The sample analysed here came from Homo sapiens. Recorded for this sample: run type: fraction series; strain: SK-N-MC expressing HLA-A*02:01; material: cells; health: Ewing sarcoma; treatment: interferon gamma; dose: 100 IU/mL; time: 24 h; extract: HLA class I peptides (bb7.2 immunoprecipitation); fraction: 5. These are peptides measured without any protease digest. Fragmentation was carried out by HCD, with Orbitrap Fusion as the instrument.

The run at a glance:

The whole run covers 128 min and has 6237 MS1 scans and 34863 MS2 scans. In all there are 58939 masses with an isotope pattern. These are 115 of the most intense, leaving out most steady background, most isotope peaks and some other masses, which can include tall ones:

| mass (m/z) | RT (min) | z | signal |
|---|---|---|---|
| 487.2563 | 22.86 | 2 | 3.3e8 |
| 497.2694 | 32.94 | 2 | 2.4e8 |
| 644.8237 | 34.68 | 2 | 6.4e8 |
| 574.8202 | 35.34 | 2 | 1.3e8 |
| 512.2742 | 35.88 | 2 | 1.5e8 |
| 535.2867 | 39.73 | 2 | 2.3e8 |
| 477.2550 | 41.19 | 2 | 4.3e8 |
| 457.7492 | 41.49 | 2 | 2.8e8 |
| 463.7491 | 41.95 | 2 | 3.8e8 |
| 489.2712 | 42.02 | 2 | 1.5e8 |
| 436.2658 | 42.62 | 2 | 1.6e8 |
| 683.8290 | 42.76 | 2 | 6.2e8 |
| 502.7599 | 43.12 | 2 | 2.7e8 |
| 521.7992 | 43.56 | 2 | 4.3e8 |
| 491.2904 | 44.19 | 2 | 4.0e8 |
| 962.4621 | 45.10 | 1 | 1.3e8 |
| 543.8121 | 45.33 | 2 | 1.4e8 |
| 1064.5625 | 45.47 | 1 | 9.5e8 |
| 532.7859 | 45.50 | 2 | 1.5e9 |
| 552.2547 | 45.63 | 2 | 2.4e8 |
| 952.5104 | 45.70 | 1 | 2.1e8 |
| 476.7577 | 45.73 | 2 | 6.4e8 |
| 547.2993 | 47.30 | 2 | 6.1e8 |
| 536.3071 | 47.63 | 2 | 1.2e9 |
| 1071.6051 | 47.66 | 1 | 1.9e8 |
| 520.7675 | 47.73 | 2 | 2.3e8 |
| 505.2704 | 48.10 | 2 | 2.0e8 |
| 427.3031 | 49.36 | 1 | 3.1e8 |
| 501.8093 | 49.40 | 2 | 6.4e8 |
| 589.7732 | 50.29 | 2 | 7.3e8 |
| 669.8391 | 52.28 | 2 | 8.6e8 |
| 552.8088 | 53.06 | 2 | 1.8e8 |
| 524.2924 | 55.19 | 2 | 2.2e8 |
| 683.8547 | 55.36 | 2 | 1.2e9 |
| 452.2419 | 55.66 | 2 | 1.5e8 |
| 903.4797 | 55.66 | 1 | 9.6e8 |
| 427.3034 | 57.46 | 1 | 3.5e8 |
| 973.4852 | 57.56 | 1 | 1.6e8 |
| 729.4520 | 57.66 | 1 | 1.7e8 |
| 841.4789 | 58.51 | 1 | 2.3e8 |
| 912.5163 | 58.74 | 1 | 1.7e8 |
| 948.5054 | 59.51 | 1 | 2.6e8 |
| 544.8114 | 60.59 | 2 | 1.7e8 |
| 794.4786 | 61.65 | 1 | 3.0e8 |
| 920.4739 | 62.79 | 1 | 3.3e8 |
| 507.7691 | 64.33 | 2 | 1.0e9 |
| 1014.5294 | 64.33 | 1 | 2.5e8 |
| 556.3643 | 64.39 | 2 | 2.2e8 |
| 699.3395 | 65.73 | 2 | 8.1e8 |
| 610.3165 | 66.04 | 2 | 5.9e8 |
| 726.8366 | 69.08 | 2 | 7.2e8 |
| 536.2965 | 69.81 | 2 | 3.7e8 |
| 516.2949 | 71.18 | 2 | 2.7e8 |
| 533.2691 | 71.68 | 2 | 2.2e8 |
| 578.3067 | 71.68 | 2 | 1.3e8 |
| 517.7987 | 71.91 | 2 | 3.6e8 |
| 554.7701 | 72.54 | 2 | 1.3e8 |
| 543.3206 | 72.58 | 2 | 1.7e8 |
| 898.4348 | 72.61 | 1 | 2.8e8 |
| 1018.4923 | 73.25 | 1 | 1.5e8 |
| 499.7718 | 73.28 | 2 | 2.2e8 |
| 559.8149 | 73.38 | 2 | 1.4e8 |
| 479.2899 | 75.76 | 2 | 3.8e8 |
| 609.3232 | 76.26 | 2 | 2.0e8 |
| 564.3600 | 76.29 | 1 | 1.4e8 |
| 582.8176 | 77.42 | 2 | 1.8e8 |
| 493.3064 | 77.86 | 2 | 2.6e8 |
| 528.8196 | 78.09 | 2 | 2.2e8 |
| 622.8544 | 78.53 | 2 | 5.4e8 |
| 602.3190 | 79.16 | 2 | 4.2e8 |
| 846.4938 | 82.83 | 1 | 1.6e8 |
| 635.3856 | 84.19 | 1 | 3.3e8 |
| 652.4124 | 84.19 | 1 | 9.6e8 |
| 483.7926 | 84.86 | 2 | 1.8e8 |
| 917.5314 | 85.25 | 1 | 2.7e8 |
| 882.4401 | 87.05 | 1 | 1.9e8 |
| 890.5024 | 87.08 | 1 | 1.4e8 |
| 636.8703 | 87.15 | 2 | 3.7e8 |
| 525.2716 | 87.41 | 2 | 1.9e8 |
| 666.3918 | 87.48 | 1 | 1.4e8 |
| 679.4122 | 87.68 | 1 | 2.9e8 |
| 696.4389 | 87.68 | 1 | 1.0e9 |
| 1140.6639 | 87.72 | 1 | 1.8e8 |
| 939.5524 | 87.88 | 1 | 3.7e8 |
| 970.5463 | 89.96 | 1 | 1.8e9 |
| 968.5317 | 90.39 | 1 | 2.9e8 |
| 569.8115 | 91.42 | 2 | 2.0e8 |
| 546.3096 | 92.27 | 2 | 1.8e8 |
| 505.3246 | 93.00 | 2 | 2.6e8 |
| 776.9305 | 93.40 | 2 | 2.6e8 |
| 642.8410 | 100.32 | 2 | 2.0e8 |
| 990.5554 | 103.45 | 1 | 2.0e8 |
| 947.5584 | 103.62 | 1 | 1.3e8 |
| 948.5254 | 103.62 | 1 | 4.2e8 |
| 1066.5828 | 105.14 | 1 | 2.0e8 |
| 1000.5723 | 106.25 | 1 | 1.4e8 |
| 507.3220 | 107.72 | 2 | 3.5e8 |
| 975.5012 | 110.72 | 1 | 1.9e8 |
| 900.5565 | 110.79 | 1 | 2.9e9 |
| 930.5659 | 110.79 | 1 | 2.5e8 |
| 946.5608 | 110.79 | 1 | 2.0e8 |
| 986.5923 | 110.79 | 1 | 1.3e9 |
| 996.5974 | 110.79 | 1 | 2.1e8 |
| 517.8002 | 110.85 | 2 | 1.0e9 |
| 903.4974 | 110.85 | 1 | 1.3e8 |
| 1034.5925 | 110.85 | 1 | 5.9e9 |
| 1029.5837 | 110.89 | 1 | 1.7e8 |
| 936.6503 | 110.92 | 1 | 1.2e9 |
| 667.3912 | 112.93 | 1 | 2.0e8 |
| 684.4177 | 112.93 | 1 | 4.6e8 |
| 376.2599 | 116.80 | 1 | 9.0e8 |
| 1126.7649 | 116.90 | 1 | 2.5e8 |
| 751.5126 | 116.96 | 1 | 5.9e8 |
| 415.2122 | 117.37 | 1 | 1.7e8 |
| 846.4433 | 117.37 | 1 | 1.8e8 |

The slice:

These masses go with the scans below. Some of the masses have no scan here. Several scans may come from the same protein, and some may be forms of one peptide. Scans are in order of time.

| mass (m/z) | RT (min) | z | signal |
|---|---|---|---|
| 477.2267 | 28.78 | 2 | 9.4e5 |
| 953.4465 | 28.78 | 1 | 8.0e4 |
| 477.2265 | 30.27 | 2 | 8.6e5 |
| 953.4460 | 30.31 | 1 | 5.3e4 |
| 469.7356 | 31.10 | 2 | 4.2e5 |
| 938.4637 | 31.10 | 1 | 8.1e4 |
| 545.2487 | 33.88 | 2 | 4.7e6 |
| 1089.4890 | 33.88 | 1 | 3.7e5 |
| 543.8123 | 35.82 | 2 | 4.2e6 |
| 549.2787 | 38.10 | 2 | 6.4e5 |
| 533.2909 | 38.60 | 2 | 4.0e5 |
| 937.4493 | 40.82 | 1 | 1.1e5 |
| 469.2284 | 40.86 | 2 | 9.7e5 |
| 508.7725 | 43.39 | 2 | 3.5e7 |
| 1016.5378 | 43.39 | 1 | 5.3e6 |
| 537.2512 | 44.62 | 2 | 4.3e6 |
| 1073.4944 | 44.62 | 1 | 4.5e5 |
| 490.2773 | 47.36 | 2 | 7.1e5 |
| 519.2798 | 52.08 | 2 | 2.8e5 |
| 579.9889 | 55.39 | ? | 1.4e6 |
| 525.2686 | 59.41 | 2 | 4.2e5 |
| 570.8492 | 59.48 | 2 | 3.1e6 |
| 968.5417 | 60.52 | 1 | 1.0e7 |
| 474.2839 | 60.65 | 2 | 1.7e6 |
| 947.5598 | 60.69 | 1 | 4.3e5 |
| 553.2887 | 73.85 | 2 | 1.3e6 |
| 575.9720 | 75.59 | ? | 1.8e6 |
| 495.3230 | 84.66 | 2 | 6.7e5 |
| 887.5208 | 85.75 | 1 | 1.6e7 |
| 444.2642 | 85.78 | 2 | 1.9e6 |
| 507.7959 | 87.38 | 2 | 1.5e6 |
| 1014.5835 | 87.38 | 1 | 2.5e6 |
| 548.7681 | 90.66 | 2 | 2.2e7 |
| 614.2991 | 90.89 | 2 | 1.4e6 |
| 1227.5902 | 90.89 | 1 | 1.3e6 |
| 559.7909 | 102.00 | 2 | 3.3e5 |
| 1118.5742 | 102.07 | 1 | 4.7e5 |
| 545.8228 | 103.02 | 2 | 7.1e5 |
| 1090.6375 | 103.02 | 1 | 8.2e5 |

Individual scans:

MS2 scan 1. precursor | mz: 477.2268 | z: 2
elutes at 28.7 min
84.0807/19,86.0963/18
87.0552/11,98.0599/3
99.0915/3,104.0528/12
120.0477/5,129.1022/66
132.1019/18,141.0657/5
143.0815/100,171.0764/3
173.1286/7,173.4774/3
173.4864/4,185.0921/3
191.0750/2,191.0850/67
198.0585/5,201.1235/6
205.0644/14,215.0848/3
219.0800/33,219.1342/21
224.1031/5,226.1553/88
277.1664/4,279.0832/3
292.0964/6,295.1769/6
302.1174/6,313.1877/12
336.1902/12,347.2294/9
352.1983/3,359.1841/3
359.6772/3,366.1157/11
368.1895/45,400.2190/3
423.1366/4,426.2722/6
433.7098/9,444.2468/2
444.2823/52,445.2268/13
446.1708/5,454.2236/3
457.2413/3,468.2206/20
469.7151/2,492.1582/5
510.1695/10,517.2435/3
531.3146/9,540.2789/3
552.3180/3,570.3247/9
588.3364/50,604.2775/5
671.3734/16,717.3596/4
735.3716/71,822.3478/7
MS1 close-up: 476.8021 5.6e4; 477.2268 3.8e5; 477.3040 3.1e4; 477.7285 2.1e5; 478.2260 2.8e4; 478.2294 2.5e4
Suggested sequence: SMM[Oxidation]GSPKSL
Confidence: 0.99
From: Metalloreductase STEAP2 (STEAP2, Q8NFT2)
Fragment ions:
int(PK) 226.1553
y7 735.3716
a2 191.0850
y4 444.2823
y6 588.3364
y7^2+ 368.1895
b2 219.0800
y2 219.1342
parent-18^2+ 468.2206
imm(K-17) 84.0807
imm(L/I) 86.0963
y1 132.1019
y7-64 671.3734
int(M[Oxidation]G) 205.0644
parent-64^2+ 445.2268
y7-64^2+ 336.1902
int(SPK) 313.1877
imm(M) 104.0528
b3 366.1157
b5 510.1695
y6-18 570.3247
y3 347.2294
y5 531.3146
y8^2+ 433.7098
b8 822.3478
int(SPK-18) 295.1769
int(M[Oxidation]GS) 292.0964
b3-64 302.1174
y2-18 201.1235
y4-18 426.2722
b5-64 446.1708
b5-18 492.1582
b4 423.1366
y7-18 717.3596
y7-18^2+ 359.1841
int(SP) 185.0921
int(MM[Oxidation]) 279.0832
y7-17^2+ 359.6772
int(SPKS) 400.2190

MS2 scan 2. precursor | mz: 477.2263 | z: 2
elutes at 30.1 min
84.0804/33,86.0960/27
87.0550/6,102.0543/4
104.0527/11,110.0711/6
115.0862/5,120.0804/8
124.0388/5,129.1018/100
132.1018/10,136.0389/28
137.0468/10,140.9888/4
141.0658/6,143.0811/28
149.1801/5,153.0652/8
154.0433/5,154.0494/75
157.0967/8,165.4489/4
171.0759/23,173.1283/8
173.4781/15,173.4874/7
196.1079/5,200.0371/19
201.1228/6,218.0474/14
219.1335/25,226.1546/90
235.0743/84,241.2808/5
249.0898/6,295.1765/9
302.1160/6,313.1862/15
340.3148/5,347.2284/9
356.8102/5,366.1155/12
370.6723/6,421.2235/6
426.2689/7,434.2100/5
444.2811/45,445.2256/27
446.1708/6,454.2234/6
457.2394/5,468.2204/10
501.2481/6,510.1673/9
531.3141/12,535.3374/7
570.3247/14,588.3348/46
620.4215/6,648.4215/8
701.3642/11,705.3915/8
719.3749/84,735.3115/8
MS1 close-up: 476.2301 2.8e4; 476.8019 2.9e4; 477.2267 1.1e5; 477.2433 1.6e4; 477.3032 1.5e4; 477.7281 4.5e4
Same precursor as scan 1. A modification may sit on another residue here, which would move the fragments between the two sites. The peaks in common include scan 1's b3, b5, y1, y2, y3, y4, y5 and y6.
Suggested sequence: SM[Oxidation]MGSPKSL
Confidence: 0.99
From: Metalloreductase STEAP2 (STEAP2, Q8NFT2)
Fragment ions:
b2 235.0743
y7 719.3749
y6 588.3348
y4 444.2811
imm(K-17) 84.0804
imm(L/I) 86.0960
parent-64^2+ 445.2256
y2 219.1335
b2-64 171.0759
int(SPK) 313.1862
y6-18 570.3247
b3 366.1155
y5 531.3141
y7-18 701.3642
imm(M) 104.0527
parent-18^2+ 468.2204
y1 132.1018
b5 510.1673
int(SPK-18) 295.1765
y3 347.2284
b7 735.3115
y4-18 426.2689
y2-18 201.1228
b3-64 302.1160
b5-64 446.1708

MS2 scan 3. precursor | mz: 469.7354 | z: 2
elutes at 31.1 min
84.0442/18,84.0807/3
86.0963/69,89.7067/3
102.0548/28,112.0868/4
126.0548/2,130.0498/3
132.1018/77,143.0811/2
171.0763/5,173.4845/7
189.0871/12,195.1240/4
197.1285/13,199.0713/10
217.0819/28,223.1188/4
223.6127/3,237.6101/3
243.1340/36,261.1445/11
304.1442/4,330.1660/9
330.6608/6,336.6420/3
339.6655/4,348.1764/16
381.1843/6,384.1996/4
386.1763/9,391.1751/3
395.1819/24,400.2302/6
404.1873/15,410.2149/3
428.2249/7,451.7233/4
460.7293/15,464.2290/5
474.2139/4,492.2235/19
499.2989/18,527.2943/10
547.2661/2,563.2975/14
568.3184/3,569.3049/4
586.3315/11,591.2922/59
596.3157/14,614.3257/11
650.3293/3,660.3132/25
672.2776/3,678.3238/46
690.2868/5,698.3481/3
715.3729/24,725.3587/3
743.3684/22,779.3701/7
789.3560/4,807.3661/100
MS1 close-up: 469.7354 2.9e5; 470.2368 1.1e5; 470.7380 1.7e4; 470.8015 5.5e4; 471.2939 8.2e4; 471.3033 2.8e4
Suggested sequence: RM[Oxidation]STVSEL
Confidence: 0.99
From: Kinesin-like protein KIF2C (KIF2C, Q99661)
Fragment ions:
b7 807.3661
y1 132.1018
imm(L/I) 86.0963
b5 591.2922
b6 678.3238
y2-18 243.1340
int(SE) 217.0819
imm(E) 102.0548
b6-18 660.3132
b7-18^2+ 395.1819
b7-64 743.3684
b4 492.2235
imm(E-18) 84.0442
y3 348.1764
parent-18^2+ 460.7293
b7^2+ 404.1873
a5 563.2975
int(ST) 189.0871
b6-64 614.3257
y2 261.1445
int(SE-18) 199.0713
b5-64 527.2943
y3-18 330.1660
a7 779.3701
b4-64 428.2249
b6-18^2+ 330.6608
int(ST-18) 171.0763
a4 464.2290
b4-18 474.2139
imm(R-17) 112.0868
b6^2+ 339.6655
b2 304.1442
b7-18 789.3560
b4-18^2+ 237.6101
a6 650.3293
b3 391.1751

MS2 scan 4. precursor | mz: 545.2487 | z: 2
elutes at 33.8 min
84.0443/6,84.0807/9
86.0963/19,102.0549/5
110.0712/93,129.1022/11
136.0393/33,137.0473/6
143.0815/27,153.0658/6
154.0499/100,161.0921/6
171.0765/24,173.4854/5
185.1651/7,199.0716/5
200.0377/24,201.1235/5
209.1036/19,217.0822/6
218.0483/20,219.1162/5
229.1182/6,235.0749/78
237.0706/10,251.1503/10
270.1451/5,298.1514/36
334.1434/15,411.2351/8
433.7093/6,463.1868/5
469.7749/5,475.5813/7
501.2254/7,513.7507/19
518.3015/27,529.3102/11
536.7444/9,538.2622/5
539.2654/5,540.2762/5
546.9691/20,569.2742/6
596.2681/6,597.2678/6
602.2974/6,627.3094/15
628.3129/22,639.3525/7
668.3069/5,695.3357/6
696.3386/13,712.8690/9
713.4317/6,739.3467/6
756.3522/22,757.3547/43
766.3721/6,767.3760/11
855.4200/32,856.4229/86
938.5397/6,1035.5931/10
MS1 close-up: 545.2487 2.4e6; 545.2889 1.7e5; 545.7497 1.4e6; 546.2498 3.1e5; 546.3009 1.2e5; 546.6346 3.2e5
Suggested sequence: SM[Oxidation]VESELHAA
Confidence: 0.99
From: Activating signal cointegrator 1 complex subunit 3 (ASCC3, Q8N3C0)
Fragment ions:
imm(H) 110.0712
b2 235.0749
y3 298.1514
y8 855.4200
y2-18 143.0815
b2-64 171.0765
y7 756.3522
imm(L/I) 86.0963
y6 627.3094
b3 334.1434
y4 411.2351
y2 161.0921
imm(E-18) 84.0443
y5 540.2762
b4 463.1868
b3-64 270.1451
imm(E) 102.0549

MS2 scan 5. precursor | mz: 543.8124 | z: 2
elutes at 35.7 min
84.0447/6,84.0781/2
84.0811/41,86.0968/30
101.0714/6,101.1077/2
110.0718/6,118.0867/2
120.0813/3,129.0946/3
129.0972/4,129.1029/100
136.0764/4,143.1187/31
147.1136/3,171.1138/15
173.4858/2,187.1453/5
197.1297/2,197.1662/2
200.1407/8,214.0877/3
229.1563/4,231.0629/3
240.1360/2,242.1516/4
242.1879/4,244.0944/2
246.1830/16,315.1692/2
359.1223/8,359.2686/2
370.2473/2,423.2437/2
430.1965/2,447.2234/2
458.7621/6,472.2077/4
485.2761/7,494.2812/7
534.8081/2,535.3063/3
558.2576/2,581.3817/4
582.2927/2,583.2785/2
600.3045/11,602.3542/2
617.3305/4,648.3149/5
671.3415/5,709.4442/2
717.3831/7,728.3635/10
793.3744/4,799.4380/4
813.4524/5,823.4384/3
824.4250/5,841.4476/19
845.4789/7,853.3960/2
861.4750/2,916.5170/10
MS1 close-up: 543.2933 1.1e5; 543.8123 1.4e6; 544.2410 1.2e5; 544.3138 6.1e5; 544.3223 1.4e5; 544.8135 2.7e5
Suggested sequence: GLAKDDQLKV
Confidence: 0.99
From: Eukaryotic translation initiation factor 1 (EIF1, P41567)
Fragment ions:
imm(K-17) 84.0811
a2 143.1187
imm(L/I) 86.0968
b8 841.4476
y2 246.1830
b2 171.1138
b6 600.3045
b7 728.3635
y8 916.5170
int(DDQ) 359.1223
int(AK) 200.1407
b5 485.2761
y7 845.4789
y6 717.3831
imm(Q-17) 84.0447
y8^2+ 458.7621
imm(Q) 101.0714
b8-17 824.4250
a8 813.4524
int(DDQL) 472.2077
int(LK) 242.1879
b3 242.1516
y2-17 229.1563
parent-17^2+ 535.3063
b8-18 823.4384
int(DD) 231.0629
b6-17 583.2785
int(AKD) 315.1692
y3 359.2686
int(DQ) 244.0944
parent-18^2+ 534.8081
y1 118.0867
int(AKDD) 430.1965
b6-18 582.2927
y7^2+ 423.2437
y5 602.3542
b4 370.2473
imm(K) 101.1077

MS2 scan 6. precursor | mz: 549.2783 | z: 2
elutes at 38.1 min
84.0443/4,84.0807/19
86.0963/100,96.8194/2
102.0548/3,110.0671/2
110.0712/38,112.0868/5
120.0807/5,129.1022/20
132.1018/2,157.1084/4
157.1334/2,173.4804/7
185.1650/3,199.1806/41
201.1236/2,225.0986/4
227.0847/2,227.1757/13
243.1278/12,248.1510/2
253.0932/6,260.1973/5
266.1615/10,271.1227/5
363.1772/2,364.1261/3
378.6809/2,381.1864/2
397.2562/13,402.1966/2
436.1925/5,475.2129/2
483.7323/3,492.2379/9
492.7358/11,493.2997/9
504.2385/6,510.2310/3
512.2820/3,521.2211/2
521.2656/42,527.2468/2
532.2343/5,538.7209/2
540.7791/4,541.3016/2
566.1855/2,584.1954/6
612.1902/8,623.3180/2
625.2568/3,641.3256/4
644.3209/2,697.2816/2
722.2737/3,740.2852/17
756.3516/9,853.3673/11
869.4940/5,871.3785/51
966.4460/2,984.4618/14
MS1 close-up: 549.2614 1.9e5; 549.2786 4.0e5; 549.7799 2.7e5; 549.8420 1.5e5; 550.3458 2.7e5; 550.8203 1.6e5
Suggested sequence: LLDDEDHKL
Confidence: 0.99
From: Ubiquitin carboxyl-terminal hydrolase 32 (USP32, Q8NFA0)
Fragment ions:
imm(L/I) 86.0963
y7 871.3785
a2 199.1806
imm(H) 110.0712
imm(K-17) 84.0807
y8 984.4618
b2 227.1757
y3 397.2562
y7-18 853.3673
y8^2+ 492.7358
int(HK) 266.1615
y6 756.3516
int(DH) 253.0932
y7^2+ 436.1925
y2 260.1973
imm(E-18) 84.0443
int(DH-28) 225.0986
y5 641.3256
imm(E) 102.0548
y4 512.2820
int(EDHK) 510.2310
b8^2+ 483.7323
b8-17^2+ 475.2129
y5-18 623.3180
y6^2+ 378.6809
y1 132.1018
b8 966.4460
int(DHK) 381.1864

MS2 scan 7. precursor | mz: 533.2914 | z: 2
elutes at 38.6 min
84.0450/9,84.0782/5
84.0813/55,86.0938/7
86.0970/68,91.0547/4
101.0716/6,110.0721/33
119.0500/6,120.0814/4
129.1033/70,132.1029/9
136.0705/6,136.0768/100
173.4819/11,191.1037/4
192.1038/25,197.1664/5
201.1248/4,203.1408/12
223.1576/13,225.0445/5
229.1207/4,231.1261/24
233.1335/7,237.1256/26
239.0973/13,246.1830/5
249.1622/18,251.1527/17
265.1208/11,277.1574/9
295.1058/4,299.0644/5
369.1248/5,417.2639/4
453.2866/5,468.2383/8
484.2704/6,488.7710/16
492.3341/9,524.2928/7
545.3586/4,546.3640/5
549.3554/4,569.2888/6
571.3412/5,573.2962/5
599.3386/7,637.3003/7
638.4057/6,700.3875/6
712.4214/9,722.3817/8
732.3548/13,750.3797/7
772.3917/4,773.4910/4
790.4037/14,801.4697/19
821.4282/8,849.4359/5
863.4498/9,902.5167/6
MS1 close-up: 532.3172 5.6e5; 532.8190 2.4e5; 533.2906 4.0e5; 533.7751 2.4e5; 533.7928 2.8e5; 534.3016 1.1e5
Suggested sequence: YTYGKHILA
Confidence: 0.99
From: Pumilio homolog 1 (PUM1, Q14671) (or a close relative)
Fragment ions:
imm(Y) 136.0768
imm(L/I) 86.0970
imm(K-17) 84.0813
imm(H) 110.0721
a2 237.1256
y7 801.4697
int(HI) 251.1527
b8^2+ 488.7710
int(HI-28) 223.1576
b6-18 732.3548
y2 203.1408
b2 265.1208
b7 863.4498
int(KHIL) 492.3341
parent-18^2+ 524.2928
y6 638.4057
y8 902.5167
y4 453.2866

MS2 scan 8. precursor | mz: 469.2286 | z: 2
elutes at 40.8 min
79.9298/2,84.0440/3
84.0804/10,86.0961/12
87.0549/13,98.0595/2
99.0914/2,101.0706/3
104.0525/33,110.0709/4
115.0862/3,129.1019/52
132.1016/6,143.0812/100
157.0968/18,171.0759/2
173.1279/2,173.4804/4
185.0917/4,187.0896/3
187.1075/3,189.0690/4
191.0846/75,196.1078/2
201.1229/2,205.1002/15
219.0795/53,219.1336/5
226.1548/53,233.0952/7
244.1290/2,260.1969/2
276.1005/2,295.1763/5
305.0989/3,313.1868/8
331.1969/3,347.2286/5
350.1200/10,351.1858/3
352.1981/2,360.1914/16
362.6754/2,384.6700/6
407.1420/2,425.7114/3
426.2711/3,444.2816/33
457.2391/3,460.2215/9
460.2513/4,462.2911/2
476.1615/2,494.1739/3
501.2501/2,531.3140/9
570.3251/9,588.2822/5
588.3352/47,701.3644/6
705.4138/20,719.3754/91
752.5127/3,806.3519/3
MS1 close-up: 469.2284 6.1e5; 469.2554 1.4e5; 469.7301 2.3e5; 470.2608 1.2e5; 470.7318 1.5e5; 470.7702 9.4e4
Relative to scan 2, the neutral mass is about 16.00 Da lighter. Shared peaks include scan 2's y1, y2, y3, y4, y5, y6 and y7. Moved by the same mass: scan 2's b2 to 219.0795, b3 to 350.1200, b5 to 494.1739.
Suggested sequence: SMMGSPKSL
Confidence: 0.99
From: Metalloreductase STEAP2 (STEAP2, Q8NFT2)
Fragment ions:
y7 719.3754
a2 191.0846
b2 219.0795
int(PK) 226.1548
y6 588.3352
y4 444.2816
imm(M) 104.0525
int(SP-28) 157.0968
y7^2+ 360.1914
imm(L/I) 86.0961
b3 350.1200
imm(K-17) 84.0804
parent-18^2+ 460.2215
y6-18 570.3251
y5 531.3140
int(SPK) 313.1868
y7-18 701.3644
y1 132.1016
y3 347.2286
y2 219.1336
int(SPK-18) 295.1763
int(MG) 189.0690
int(SP) 185.0917
b8 806.3519
b5 494.1739
y8^2+ 425.7114
y4-18 426.2711
y7-18^2+ 351.1858
int(MGS) 276.1005
b4 407.1420
y2-18 201.1229
b5-18 476.1615

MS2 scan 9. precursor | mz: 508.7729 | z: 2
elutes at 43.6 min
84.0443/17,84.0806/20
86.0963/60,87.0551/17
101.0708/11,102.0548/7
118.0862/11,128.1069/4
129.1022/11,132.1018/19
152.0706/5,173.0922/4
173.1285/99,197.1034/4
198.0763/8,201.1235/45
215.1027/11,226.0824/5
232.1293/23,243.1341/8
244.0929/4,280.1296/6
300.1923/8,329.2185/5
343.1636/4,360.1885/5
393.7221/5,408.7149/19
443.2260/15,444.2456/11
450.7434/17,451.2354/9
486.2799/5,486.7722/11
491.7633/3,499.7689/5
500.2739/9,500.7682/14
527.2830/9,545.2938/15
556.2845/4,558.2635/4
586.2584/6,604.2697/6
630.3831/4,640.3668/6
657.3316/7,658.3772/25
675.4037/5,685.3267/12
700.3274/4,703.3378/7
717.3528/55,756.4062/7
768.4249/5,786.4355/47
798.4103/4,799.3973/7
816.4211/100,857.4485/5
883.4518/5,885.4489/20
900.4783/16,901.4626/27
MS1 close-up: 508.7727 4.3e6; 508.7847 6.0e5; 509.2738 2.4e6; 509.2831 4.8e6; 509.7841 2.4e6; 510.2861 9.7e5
Suggested sequence: SLVGRENEL
Confidence: 0.99
From: Geminin (GMNN, O75496)
Fragment ions:
y7 816.4211
a2 173.1285
imm(L/I) 86.0963
y6 717.3528
b2 201.1235
b8 885.4489
y7^2+ 408.7149
y1 132.1018
imm(E-18) 84.0443
imm(N) 87.0551
b8^2+ 443.2260
y2-18 243.1341
b3 300.1923
b7 756.4062
y7-17 799.3973
imm(E) 102.0548
a8 857.4485
parent-18^2+ 499.7689
int(EN-18) 226.0824
int(EN) 244.0929
y7-18 798.4103
y6-17 700.3274
Probable second peptide in the scan: KSLDTLQNV [z=2] - y1 118.0862, y2 232.1293, b3 329.2185, y3 360.1885, b4 444.2456, b5 545.2938, b6 658.3772, b7 786.4355, b8 900.4783

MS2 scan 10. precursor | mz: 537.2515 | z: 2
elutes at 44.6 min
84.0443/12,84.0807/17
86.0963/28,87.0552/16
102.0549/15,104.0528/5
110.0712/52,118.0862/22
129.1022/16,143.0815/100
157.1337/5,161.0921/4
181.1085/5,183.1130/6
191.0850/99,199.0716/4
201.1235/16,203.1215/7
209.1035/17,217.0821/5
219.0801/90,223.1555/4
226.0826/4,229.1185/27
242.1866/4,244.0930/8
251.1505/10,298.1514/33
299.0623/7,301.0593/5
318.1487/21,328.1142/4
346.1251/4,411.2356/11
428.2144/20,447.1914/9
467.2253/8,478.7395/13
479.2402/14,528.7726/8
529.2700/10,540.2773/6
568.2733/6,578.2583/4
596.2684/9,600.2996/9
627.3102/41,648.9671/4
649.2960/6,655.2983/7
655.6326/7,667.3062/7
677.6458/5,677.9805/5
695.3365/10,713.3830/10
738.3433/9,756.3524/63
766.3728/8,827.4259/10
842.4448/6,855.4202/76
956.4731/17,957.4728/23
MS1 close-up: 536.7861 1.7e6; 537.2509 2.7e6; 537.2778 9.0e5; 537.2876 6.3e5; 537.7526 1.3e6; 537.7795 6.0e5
Against scan 4, this peptide measures about 15.99 Da lighter. The peaks in common include that scan's y2, y3, y4, y5, y6, y7 and y8. Shifted by that mass: that scan's b2 to 219.0801, b3 to 318.1487, b4 to 447.1914.
Suggested sequence: SMVESELHAA
Confidence: 0.99
From: Activating signal cointegrator 1 complex subunit 3 (ASCC3, Q8N3C0)
Fragment ions:
y2-18 143.0815
a2 191.0850
b2 219.0801
y8 855.4202
y7 756.3524
imm(H) 110.0712
y6 627.3102
y3 298.1514
imm(L/I) 86.0963
int(VE) 229.1185
b3 318.1487
y8^2+ 428.2144
int(HA) 209.1035
int(VE-28) 201.1235
imm(E) 102.0549
imm(E-18) 84.0443
y4 411.2356
int(LH) 251.1505
y7-18 738.3433
b4 447.1914
int(SELH) 467.2253
y5 540.2773
imm(M) 104.0528
int(HA-28) 181.1085
int(ES) 217.0821
y2 161.0921
int(ES-18) 199.0716
int(ESE) 346.1251
int(ESE-18) 328.1142
int(LH-28) 223.1555
Probable second peptide in the scan: KLDQDLNEV [z=2] - y1 118.0862, b2 242.1866, b5 600.2996, b6 713.3830, b7 827.4259, b8 956.4731

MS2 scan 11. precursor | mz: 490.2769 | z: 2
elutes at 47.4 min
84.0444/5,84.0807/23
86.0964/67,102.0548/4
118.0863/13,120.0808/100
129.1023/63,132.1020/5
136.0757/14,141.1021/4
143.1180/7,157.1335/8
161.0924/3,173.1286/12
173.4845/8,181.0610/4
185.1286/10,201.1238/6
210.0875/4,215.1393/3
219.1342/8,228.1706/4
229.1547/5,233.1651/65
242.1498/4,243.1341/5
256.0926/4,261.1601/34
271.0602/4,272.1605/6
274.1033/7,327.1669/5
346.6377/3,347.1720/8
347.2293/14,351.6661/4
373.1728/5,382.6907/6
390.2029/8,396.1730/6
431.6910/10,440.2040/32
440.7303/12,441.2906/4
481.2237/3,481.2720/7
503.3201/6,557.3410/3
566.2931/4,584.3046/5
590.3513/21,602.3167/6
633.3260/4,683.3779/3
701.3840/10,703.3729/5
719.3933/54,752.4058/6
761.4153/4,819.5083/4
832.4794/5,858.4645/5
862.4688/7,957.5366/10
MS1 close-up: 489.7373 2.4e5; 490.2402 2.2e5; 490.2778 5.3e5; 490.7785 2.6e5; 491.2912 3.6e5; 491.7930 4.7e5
Suggested sequence: FLESGVKTV
Confidence: 0.99
From: Uncharacterized protein CFAP92 (CFAP92, Q9ULG3)
Fragment ions:
imm(F) 120.0808
imm(L/I) 86.0964
a2 233.1651
y7 719.3933
b2 261.1601
imm(K-17) 84.0807
y6 590.3513
y3 347.2293
y1 118.0863
y7-18 701.3840
y2 219.1342
b3 390.2029
b8 862.4688
parent-18^2+ 481.2720
int(ESG) 274.1033
y2-18 201.1238
y5 503.3201
y8 832.4794
int(ESGV) 373.1728
imm(E-18) 84.0444
int(LE) 243.1341
imm(E) 102.0548
b6 633.3260
int(VK) 228.1706
int(ESG-18) 256.0926
b7 761.4153
y4-17^2+ 215.1393

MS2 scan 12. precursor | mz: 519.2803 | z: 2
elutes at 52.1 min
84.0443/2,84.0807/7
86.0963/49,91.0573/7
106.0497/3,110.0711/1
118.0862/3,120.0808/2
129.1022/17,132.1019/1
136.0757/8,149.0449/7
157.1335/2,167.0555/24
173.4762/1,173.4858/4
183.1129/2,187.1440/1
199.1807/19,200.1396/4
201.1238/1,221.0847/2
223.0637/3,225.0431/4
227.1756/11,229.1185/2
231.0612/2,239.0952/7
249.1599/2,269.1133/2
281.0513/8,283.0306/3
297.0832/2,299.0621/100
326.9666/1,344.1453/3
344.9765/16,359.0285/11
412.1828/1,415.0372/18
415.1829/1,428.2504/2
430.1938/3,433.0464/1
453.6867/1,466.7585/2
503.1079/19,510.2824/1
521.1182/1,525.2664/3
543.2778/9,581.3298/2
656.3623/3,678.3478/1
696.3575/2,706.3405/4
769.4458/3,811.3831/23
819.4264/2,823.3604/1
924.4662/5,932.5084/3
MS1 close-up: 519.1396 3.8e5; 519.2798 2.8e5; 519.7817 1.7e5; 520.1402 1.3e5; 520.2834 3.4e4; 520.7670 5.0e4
Suggested sequence: ILDDAKIYS
Confidence: 0.99
From: Transcription initiation factor TFIID subunit 9B (TAF9B, Q9HBM6) (or a close relative)
Fragment ions:
imm(L/I) 86.0963
y7 811.3831
a2 199.1807
b2 227.1756
imm(Y) 136.0757
imm(K-17) 84.0807
y8 924.4662
b7 769.4458
y1 106.0497
b8 932.5084
b6 656.3623
int(DDAK) 430.1938
int(LDD) 344.1453
y5 581.3298
y2 269.1133
y6 696.3575
b8^2+ 466.7585
int(DAKI) 428.2504
int(LDDA) 415.1829
y6-18 678.3478

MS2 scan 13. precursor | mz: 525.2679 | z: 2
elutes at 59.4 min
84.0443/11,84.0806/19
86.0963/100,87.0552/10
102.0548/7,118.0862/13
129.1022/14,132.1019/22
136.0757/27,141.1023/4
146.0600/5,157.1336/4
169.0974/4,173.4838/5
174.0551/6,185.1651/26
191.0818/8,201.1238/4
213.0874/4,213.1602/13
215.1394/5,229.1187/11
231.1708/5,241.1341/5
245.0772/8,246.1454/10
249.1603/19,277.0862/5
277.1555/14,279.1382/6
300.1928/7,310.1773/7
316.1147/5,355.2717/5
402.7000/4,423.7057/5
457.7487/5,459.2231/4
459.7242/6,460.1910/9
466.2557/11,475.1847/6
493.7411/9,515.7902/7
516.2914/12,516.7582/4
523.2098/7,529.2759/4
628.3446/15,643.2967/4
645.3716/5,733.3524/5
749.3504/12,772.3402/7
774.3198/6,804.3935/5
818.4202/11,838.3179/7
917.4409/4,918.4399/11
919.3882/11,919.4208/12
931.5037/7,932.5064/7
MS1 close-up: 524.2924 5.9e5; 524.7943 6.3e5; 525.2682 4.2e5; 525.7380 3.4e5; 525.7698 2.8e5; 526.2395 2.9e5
Suggested sequence: YLVENNANI
Confidence: 0.95
From: Protein fem-1 homolog B (FEM1B, Q9UK73)
Fragment ions:
imm(L/I) 86.0963
imm(Y) 136.0757
y1 132.1019
a2 249.1603
b2 277.1555
b8 918.4399
y2-17 229.1187
imm(E-18) 84.0443
y2 246.1454
imm(N) 87.0552
imm(E) 102.0548
b6 733.3524
b7 804.3935
parent-17^2+ 516.7582
Probable second peptide in the scan: VLDEADEM[Oxidation]L [z=2] - b2 213.1602, y2 279.1382, y4 523.2098, b6 643.2967, b7 772.3402, y7 838.3179

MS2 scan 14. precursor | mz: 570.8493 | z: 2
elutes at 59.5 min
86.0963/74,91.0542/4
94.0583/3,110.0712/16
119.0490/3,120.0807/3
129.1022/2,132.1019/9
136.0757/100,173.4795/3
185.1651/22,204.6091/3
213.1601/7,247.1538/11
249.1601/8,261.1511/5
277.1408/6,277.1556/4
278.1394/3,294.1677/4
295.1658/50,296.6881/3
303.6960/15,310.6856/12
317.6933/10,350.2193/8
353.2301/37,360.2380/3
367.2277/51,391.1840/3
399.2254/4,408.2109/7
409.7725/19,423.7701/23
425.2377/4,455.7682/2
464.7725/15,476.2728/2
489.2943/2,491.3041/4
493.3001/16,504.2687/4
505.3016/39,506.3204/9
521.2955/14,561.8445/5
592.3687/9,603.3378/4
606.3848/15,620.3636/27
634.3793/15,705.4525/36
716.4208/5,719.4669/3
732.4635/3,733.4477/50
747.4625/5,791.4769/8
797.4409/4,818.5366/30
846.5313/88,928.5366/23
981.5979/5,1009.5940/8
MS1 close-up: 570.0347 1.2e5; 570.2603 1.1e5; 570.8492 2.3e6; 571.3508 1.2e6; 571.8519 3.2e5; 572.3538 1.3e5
Suggested sequence: VLHRNLIYL
Confidence: 0.99
From: SS18-like protein 2 (SS18L2, Q9UHA2)
Fragment ions:
imm(Y) 136.0757
b7 846.5313
imm(L/I) 86.0963
b6^2+ 367.2277
y2 295.1658
b6 733.4477
b8^2+ 505.3016
a6 705.4525
a7 818.5366
b5 620.3636
y7 928.5366
b7^2+ 423.7701
a2 185.1651
imm(H) 110.0712
y7^2+ 464.7725
int(LHRN) 521.2955
b5^2+ 310.6856
b4 506.3204
a5 592.3687
y1 132.1019
y6 791.4769
b8 1009.5940
b3 350.2193
int(HRN) 408.2109
b2 213.1601
parent-18^2+ 561.8445
a8 981.5979
b6-17 716.4208
b5-17 603.3378
int(HR) 294.1677
y2-18 277.1556
b4-17 489.2943

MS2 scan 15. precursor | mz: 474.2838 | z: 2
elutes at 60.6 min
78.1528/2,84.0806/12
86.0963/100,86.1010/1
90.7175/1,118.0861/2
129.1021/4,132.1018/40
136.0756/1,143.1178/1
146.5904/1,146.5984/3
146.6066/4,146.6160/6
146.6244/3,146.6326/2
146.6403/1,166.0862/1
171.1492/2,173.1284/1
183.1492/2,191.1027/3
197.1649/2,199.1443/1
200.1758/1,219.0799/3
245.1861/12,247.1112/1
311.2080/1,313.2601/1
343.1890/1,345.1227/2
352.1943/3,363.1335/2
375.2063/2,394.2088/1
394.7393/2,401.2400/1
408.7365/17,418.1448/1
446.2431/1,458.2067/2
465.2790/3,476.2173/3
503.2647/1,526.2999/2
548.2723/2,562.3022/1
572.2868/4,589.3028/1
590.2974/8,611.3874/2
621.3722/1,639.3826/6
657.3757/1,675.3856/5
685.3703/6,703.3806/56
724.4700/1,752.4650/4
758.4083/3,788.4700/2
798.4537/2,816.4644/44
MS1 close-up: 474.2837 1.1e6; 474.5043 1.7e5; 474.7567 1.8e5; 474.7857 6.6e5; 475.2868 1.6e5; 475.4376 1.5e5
Suggested sequence: KVM[Oxidation]AGSLLL
Confidence: 0.99
From: Cytoplasmic FMR1-interacting protein 1 (CYFIP1, Q7L576)
Fragment ions:
imm(L/I) 86.0963
b7 703.3806
b8 816.4644
y1 132.1018
b8^2+ 408.7365
imm(K-17) 84.0806
y2 245.1861
b6 590.2974
b7-64 639.3826
b7-18 685.3703
a7 675.3856
b8-64 752.4650
b6-18 572.2868
int(M[Oxidation]A) 219.0799
b7^2+ 352.1943
parent-18^2+ 465.2790
a8 788.4700
b6-64 526.2999
b3 375.2063
int(M[Oxidation]AGS) 363.1335
b8-18 798.4537
a2 200.1758
b3-64 311.2080
int(VM[Oxidation]) 247.1112
b7-18^2+ 343.1890
b4 446.2431
b5 503.2647
a6 562.3022

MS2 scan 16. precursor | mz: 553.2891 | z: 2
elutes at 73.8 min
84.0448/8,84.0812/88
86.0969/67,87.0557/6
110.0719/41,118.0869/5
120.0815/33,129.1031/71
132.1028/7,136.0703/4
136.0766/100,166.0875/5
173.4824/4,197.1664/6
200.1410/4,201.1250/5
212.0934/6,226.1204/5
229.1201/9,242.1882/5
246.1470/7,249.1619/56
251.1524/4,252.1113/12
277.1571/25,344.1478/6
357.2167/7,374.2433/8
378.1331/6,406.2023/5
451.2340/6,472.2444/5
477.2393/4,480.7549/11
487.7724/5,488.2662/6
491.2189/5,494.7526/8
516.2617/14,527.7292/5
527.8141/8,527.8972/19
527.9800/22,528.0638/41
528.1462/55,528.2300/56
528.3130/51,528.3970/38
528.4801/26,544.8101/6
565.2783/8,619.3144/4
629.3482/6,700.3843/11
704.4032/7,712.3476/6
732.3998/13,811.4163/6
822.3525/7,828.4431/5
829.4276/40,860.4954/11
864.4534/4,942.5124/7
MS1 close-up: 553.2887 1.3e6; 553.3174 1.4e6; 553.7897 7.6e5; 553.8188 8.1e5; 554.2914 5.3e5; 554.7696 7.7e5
Suggested sequence: YLEAIHNFV
Confidence: 0.99
From: AP-2 complex subunit sigma (AP2S1, P53680)
Fragment ions:
imm(Y) 136.0766
imm(L/I) 86.0969
a2 249.1619
imm(H) 110.0719
y7 829.4276
imm(F) 120.0815
b2 277.1571
y4 516.2617
y6 700.3843
b8^2+ 494.7526
imm(E-18) 84.0448
y8 942.5124
y7-18 811.4163
int(EAIH) 451.2340
imm(N) 87.0557
y5 629.3482
b3 406.2023
y1 118.0869
b4 477.2393
Probable second peptide in the scan: KLDDFIKNL [z=2] - y1 132.1028, b2 242.1882, y2 246.1470, b3 357.2167, y3 374.2433, b4 472.2444, b5 619.3144, b6 732.3998, b7 860.4954, y7 864.4534

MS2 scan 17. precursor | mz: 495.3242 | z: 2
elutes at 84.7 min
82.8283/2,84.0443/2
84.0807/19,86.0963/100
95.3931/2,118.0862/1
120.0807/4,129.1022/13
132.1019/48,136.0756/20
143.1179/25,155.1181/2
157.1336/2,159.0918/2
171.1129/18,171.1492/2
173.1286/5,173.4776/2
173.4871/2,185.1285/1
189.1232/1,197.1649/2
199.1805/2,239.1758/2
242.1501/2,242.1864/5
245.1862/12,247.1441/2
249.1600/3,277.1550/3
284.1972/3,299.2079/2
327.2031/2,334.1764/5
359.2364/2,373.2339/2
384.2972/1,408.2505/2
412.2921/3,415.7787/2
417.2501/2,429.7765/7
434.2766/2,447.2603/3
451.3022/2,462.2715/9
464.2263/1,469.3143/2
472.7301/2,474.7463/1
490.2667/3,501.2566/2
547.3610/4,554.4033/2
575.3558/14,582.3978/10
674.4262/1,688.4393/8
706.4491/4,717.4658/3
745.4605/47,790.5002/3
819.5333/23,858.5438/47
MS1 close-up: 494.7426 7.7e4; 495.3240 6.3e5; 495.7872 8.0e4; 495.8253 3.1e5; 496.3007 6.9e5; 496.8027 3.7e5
Suggested sequence: AVLKGLYLL
Confidence: 0.99
From: Protein adenylyltransferase FICD (FICD, Q9BVA6)
Fragment ions:
imm(L/I) 86.0963
y1 132.1019
b8 858.5438
b7 745.4605
a2 143.1179
y7 819.5333
imm(Y) 136.0756
imm(K-17) 84.0807
b2 171.1129
y2 245.1862
b6 582.3978
int(KGLY) 462.2715
b8^2+ 429.7765
int(GLY) 334.1764
int(LK) 242.1864
y6 706.4491
b3 284.1972
b4 412.2921
a7 717.4658
int(LY) 277.1550
int(GLYL) 447.2603
int(LY-28) 249.1600
b5 469.3143
y3 408.2505
int(LKG) 299.2079
b7^2+ 373.2339
a6 554.4033
b5-18 451.3022
a4 384.2972

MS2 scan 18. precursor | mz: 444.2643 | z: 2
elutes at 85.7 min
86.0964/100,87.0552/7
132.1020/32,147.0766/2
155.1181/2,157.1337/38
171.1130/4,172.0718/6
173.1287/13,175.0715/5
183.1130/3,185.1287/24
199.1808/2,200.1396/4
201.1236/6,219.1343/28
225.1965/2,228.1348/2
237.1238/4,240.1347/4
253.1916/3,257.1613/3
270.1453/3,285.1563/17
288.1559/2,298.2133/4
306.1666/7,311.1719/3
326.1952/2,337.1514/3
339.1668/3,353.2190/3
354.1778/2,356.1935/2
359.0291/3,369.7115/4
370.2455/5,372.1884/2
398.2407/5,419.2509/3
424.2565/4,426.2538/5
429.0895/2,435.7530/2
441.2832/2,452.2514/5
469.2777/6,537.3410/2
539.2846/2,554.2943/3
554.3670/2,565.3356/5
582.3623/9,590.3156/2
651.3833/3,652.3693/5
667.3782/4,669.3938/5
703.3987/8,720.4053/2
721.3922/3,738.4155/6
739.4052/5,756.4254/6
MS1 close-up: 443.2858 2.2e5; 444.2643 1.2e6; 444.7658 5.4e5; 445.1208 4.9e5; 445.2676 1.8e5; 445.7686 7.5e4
Suggested sequence: ALLGNISSI
Confidence: 0.98
From: Solute carrier family 35 member F6 (SLC35F6, Q8N357)
Fragment ions:
imm(L/I) 86.0964
a2 157.1337
y1 132.1020
y2 219.1343
b2 185.1287
int(LGN) 285.1563
b6 582.3623
y7 703.3987
y3 306.1666
imm(N) 87.0552
int(GN) 172.0718
b5 469.2777
y2-18 201.1236
b8 756.4254
b8-18 738.4155
int(SS) 175.0715
int(LLGN) 398.2407
b7-17 652.3693
b5-17 452.2514
b7 669.3938
b8-17 739.4052
b6-17 565.3356
b3 298.2133
int(NI-28) 200.1396
int(LG) 171.1130
b7-18 651.3833
y4 419.2509
y6 590.3156
int(SS-28) 147.0766
y3-18 288.1559
int(GNIS) 372.1884
a6 554.3670
int(NI) 228.1348
parent-17^2+ 435.7530
a5 441.2832

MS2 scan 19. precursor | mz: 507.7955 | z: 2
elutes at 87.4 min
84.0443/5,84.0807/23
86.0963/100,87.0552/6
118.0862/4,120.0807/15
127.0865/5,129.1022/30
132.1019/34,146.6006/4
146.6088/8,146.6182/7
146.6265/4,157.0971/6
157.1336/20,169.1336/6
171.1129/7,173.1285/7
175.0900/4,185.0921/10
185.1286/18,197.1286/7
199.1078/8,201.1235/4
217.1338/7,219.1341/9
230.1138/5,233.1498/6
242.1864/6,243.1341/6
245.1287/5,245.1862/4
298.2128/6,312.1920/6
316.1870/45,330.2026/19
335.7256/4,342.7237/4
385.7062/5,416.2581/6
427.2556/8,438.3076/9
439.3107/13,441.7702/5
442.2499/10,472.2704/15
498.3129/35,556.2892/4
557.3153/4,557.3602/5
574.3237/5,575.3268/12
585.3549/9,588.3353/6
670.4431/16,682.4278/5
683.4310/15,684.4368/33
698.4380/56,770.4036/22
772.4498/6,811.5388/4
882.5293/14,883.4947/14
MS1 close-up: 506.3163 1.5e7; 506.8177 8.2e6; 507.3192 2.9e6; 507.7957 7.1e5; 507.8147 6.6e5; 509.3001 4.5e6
Suggested sequence: ALLETQNLL
Confidence: 0.99
From: Bifunctional heparan sulfate N-deacetylase/N-sulfotransferase 4 (NDST4, Q9H3R1)
Fragment ions:
imm(L/I) 86.0963
y1 132.1019
b7 770.4036
a2 157.1336
b2 185.1286
b8 883.4947
b4 427.2556
b3 298.2128
imm(N) 87.0552
y5 588.3353
imm(E-18) 84.0443
y2 245.1862

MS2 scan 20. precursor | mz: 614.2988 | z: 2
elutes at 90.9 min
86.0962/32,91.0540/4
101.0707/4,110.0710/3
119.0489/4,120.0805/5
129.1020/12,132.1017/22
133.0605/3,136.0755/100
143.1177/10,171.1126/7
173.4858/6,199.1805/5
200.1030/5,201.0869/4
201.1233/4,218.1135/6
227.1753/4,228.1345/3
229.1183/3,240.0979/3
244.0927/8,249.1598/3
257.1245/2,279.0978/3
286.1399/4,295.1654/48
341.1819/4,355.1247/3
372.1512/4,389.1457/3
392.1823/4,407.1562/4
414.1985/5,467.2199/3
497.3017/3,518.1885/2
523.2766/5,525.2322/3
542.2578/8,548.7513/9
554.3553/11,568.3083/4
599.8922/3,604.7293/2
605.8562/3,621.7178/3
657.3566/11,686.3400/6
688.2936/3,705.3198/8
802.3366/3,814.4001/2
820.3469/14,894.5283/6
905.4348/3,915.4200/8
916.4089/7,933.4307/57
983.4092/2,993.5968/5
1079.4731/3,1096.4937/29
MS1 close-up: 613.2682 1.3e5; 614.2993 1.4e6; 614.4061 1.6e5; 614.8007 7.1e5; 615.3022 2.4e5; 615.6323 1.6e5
Suggested sequence: GLDQQYDIYL
Confidence: 0.99
From: Activating signal cointegrator 1 complex subunit 3 (ASCC3, Q8N3C0)
Fragment ions:
imm(Y) 136.0755
b8 933.4307
y2 295.1654
imm(L/I) 86.0962
b9 1096.4937
y1 132.1017
b7 820.3469
a2 143.1177
b5 542.2578
b6 705.3198
int(DQ) 244.0927
b8-18 915.4200
b8-17 916.4089
b2 171.1126
y5 686.3400
b4 414.1985
y4 523.2766
b3 286.1399
int(LD-28) 201.1233
int(DQQ) 372.1512
imm(Q) 101.0707
int(QYD) 407.1562
int(YDI) 392.1823
int(YD) 279.0978
b9-17 1079.4731
a8 905.4348
int(LD) 229.1183
b7-18 802.3366
b6-17 688.2936
b5-17 525.2322
int(QQ) 257.1245
y6 814.4001

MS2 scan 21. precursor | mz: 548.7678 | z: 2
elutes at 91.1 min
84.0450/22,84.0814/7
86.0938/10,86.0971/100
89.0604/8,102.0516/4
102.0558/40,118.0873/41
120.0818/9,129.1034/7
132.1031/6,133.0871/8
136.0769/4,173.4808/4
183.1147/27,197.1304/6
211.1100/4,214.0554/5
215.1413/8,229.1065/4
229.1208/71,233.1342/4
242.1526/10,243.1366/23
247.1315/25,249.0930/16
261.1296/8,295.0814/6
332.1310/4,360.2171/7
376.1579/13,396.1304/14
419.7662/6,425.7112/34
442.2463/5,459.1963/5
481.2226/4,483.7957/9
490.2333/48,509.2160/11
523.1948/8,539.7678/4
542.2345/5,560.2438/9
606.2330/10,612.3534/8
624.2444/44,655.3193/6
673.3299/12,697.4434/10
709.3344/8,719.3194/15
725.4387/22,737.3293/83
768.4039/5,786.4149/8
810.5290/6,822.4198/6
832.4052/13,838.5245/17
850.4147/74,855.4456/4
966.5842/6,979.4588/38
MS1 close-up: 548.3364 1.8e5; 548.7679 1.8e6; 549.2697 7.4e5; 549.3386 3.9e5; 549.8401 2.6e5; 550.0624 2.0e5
Suggested sequence: not identified

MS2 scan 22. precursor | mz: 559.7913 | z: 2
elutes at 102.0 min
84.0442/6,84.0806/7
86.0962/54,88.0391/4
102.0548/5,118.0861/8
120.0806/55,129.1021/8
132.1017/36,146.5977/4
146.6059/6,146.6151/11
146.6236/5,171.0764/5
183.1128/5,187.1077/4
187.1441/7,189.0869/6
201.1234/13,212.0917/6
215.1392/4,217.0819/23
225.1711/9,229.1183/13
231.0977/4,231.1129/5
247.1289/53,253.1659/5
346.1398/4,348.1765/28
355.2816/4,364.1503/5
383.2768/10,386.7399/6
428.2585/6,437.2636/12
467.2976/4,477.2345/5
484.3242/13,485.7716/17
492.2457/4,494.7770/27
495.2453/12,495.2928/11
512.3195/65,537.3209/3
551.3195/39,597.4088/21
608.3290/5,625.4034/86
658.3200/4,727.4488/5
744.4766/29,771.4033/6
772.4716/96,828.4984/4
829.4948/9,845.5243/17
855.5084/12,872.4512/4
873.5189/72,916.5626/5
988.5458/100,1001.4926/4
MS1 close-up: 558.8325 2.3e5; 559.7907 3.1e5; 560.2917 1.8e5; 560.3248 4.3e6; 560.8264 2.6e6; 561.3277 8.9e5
Suggested sequence: TLQEWLTEV
Confidence: 0.99
From: Protein FAM151B (FAM151B, Q6UXP7)
Fragment ions:
imm(L/I) 86.0962
y2 247.1289
y3 348.1765
y2-18 229.1183
y1 118.0861
a2 187.1441
imm(E-18) 84.0442
b6 771.4033
imm(E) 102.0548
b2 215.1392
b7 872.4512
b8 1001.4926
b5 658.3200
Probable second peptide in the scan: RLLELFTDL [z=2] - y1 132.1017, b3 383.2768, y4 495.2453, b4 512.3195, y5 608.3290, b5 625.4034, b6 772.4716, b7 873.5189, b8 988.5458

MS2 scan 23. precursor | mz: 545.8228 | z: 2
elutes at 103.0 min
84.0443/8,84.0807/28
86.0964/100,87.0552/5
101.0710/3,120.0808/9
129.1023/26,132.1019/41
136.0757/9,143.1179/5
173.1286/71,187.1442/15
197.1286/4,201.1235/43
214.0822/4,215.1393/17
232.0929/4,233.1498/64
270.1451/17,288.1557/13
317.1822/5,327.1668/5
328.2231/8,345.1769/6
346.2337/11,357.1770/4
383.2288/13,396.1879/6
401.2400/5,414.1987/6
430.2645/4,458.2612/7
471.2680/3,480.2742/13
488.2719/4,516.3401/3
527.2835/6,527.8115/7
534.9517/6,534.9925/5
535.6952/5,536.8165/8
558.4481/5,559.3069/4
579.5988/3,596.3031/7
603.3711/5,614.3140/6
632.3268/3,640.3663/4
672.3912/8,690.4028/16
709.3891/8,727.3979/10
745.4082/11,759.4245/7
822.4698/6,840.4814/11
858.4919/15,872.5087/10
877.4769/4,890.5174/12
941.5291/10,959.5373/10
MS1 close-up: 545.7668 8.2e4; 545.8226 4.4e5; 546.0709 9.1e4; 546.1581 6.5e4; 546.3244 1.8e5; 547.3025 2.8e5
Suggested sequence: SLSISSGILTL
Confidence: 0.99
From: Apolipoprotein L1 (APOL1, O14791)
Fragment ions:
imm(L/I) 86.0964
a2 173.1286
y2 233.1498
b2 201.1235
y1 132.1019
b3-18 270.1451
y2-18 215.1393
y7 690.4028
b9 858.4919
b4-18 383.2288
b3 288.1557
y9 890.5174
b8 745.4082
b9-18 840.4814
y3 346.2337
b8-18 727.3979
b10 959.5373
b10-18 941.5291
y9-18 872.5087
y3-18 328.2231
parent-18^2+ 536.8165
y7-18 672.3912
int(ISSG) 345.1769
b7-18 614.3140
y6 603.3711
b4 401.2400
int(SSG-18) 214.0822
b5 488.2719
int(SSG) 232.0929
b7 632.3268
y5 516.3401

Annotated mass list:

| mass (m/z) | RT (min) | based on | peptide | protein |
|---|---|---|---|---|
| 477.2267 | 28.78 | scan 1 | SMM[Oxidation]GSPKSL | STEAP2 |
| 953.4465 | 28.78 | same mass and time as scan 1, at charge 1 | SMM[Oxidation]GSPKSL | STEAP2 |
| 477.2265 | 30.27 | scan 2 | SM[Oxidation]MGSPKSL | STEAP2 |
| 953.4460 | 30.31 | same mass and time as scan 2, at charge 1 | SM[Oxidation]MGSPKSL | STEAP2 |
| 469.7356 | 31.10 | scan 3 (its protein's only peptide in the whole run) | RM[Oxidation]STVSEL | KIF2C (rests on one peptide) |
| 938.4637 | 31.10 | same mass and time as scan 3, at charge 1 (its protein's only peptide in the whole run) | RM[Oxidation]STVSEL | KIF2C (rests on one peptide) |
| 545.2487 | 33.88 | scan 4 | SM[Oxidation]VESELHAA | ASCC3 |
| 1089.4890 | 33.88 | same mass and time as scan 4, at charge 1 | SM[Oxidation]VESELHAA | ASCC3 |
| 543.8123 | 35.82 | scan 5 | GLAKDDQLKV | EIF1 |
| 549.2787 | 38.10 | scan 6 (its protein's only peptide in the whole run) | LLDDEDHKL | USP32 (rests on one peptide) |
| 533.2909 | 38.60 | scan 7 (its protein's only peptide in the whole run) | YTYGKHILA | PUM1 (or a close relative) (rests on one peptide) |
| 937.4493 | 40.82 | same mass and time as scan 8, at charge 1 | SMMGSPKSL | STEAP2 |
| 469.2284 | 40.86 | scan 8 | SMMGSPKSL | STEAP2 |
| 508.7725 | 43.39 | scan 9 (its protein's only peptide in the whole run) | SLVGRENEL | GMNN (rests on one peptide) |
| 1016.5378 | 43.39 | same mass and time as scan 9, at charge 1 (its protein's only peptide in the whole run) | SLVGRENEL | GMNN (rests on one peptide) |
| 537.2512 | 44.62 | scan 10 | SMVESELHAA | ASCC3 |
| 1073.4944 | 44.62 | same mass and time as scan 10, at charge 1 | SMVESELHAA | ASCC3 |
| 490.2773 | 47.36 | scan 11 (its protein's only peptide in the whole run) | FLESGVKTV | CFAP92 (rests on one peptide) |
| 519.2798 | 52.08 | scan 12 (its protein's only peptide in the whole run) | ILDDAKIYS | TAF9B (or a close relative) (rests on one peptide) |
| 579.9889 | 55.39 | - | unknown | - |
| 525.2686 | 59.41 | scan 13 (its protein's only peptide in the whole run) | YLVENNANI | FEM1B (rests on one peptide) |
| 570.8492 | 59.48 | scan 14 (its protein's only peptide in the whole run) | VLHRNLIYL | SS18L2 (rests on one peptide) |
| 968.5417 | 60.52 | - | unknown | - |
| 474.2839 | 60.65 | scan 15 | KVM[Oxidation]AGSLLL | CYFIP1 |
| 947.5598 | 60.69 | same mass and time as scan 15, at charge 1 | KVM[Oxidation]AGSLLL | CYFIP1 |
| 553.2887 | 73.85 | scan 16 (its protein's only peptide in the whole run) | YLEAIHNFV | AP2S1 (rests on one peptide) |
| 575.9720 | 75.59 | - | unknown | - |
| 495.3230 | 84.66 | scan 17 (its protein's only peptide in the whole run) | AVLKGLYLL | FICD (rests on one peptide) |
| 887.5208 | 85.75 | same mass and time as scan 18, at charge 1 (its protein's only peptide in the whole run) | ALLGNISSI | SLC35F6 (rests on one peptide) |
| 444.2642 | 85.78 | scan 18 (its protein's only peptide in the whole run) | ALLGNISSI | SLC35F6 (rests on one peptide) |
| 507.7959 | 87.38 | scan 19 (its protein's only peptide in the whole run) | ALLETQNLL | NDST4 (rests on one peptide) |
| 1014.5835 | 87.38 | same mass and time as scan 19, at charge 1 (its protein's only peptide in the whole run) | ALLETQNLL | NDST4 (rests on one peptide) |
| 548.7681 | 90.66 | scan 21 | unknown | - |
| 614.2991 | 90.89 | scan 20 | GLDQQYDIYL | ASCC3 |
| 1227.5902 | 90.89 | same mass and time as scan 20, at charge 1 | GLDQQYDIYL | ASCC3 |
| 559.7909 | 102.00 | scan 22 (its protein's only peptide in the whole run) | TLQEWLTEV | FAM151B (rests on one peptide) |
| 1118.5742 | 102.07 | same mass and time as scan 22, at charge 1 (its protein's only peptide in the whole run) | TLQEWLTEV | FAM151B (rests on one peptide) |
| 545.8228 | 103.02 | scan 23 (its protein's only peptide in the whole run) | SLSISSGILTL | APOL1 (rests on one peptide) |
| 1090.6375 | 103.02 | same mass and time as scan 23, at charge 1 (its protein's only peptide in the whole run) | SLSISSGILTL | APOL1 (rests on one peptide) |

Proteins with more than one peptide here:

- Scans 4, 10 and 20: 2 peptides of Activating signal cointegrator 1 complex subunit 3 (ASCC3, Q8N3C0). These scans cover residues 2012-2021 and 2168-2177 of its 2202 residues.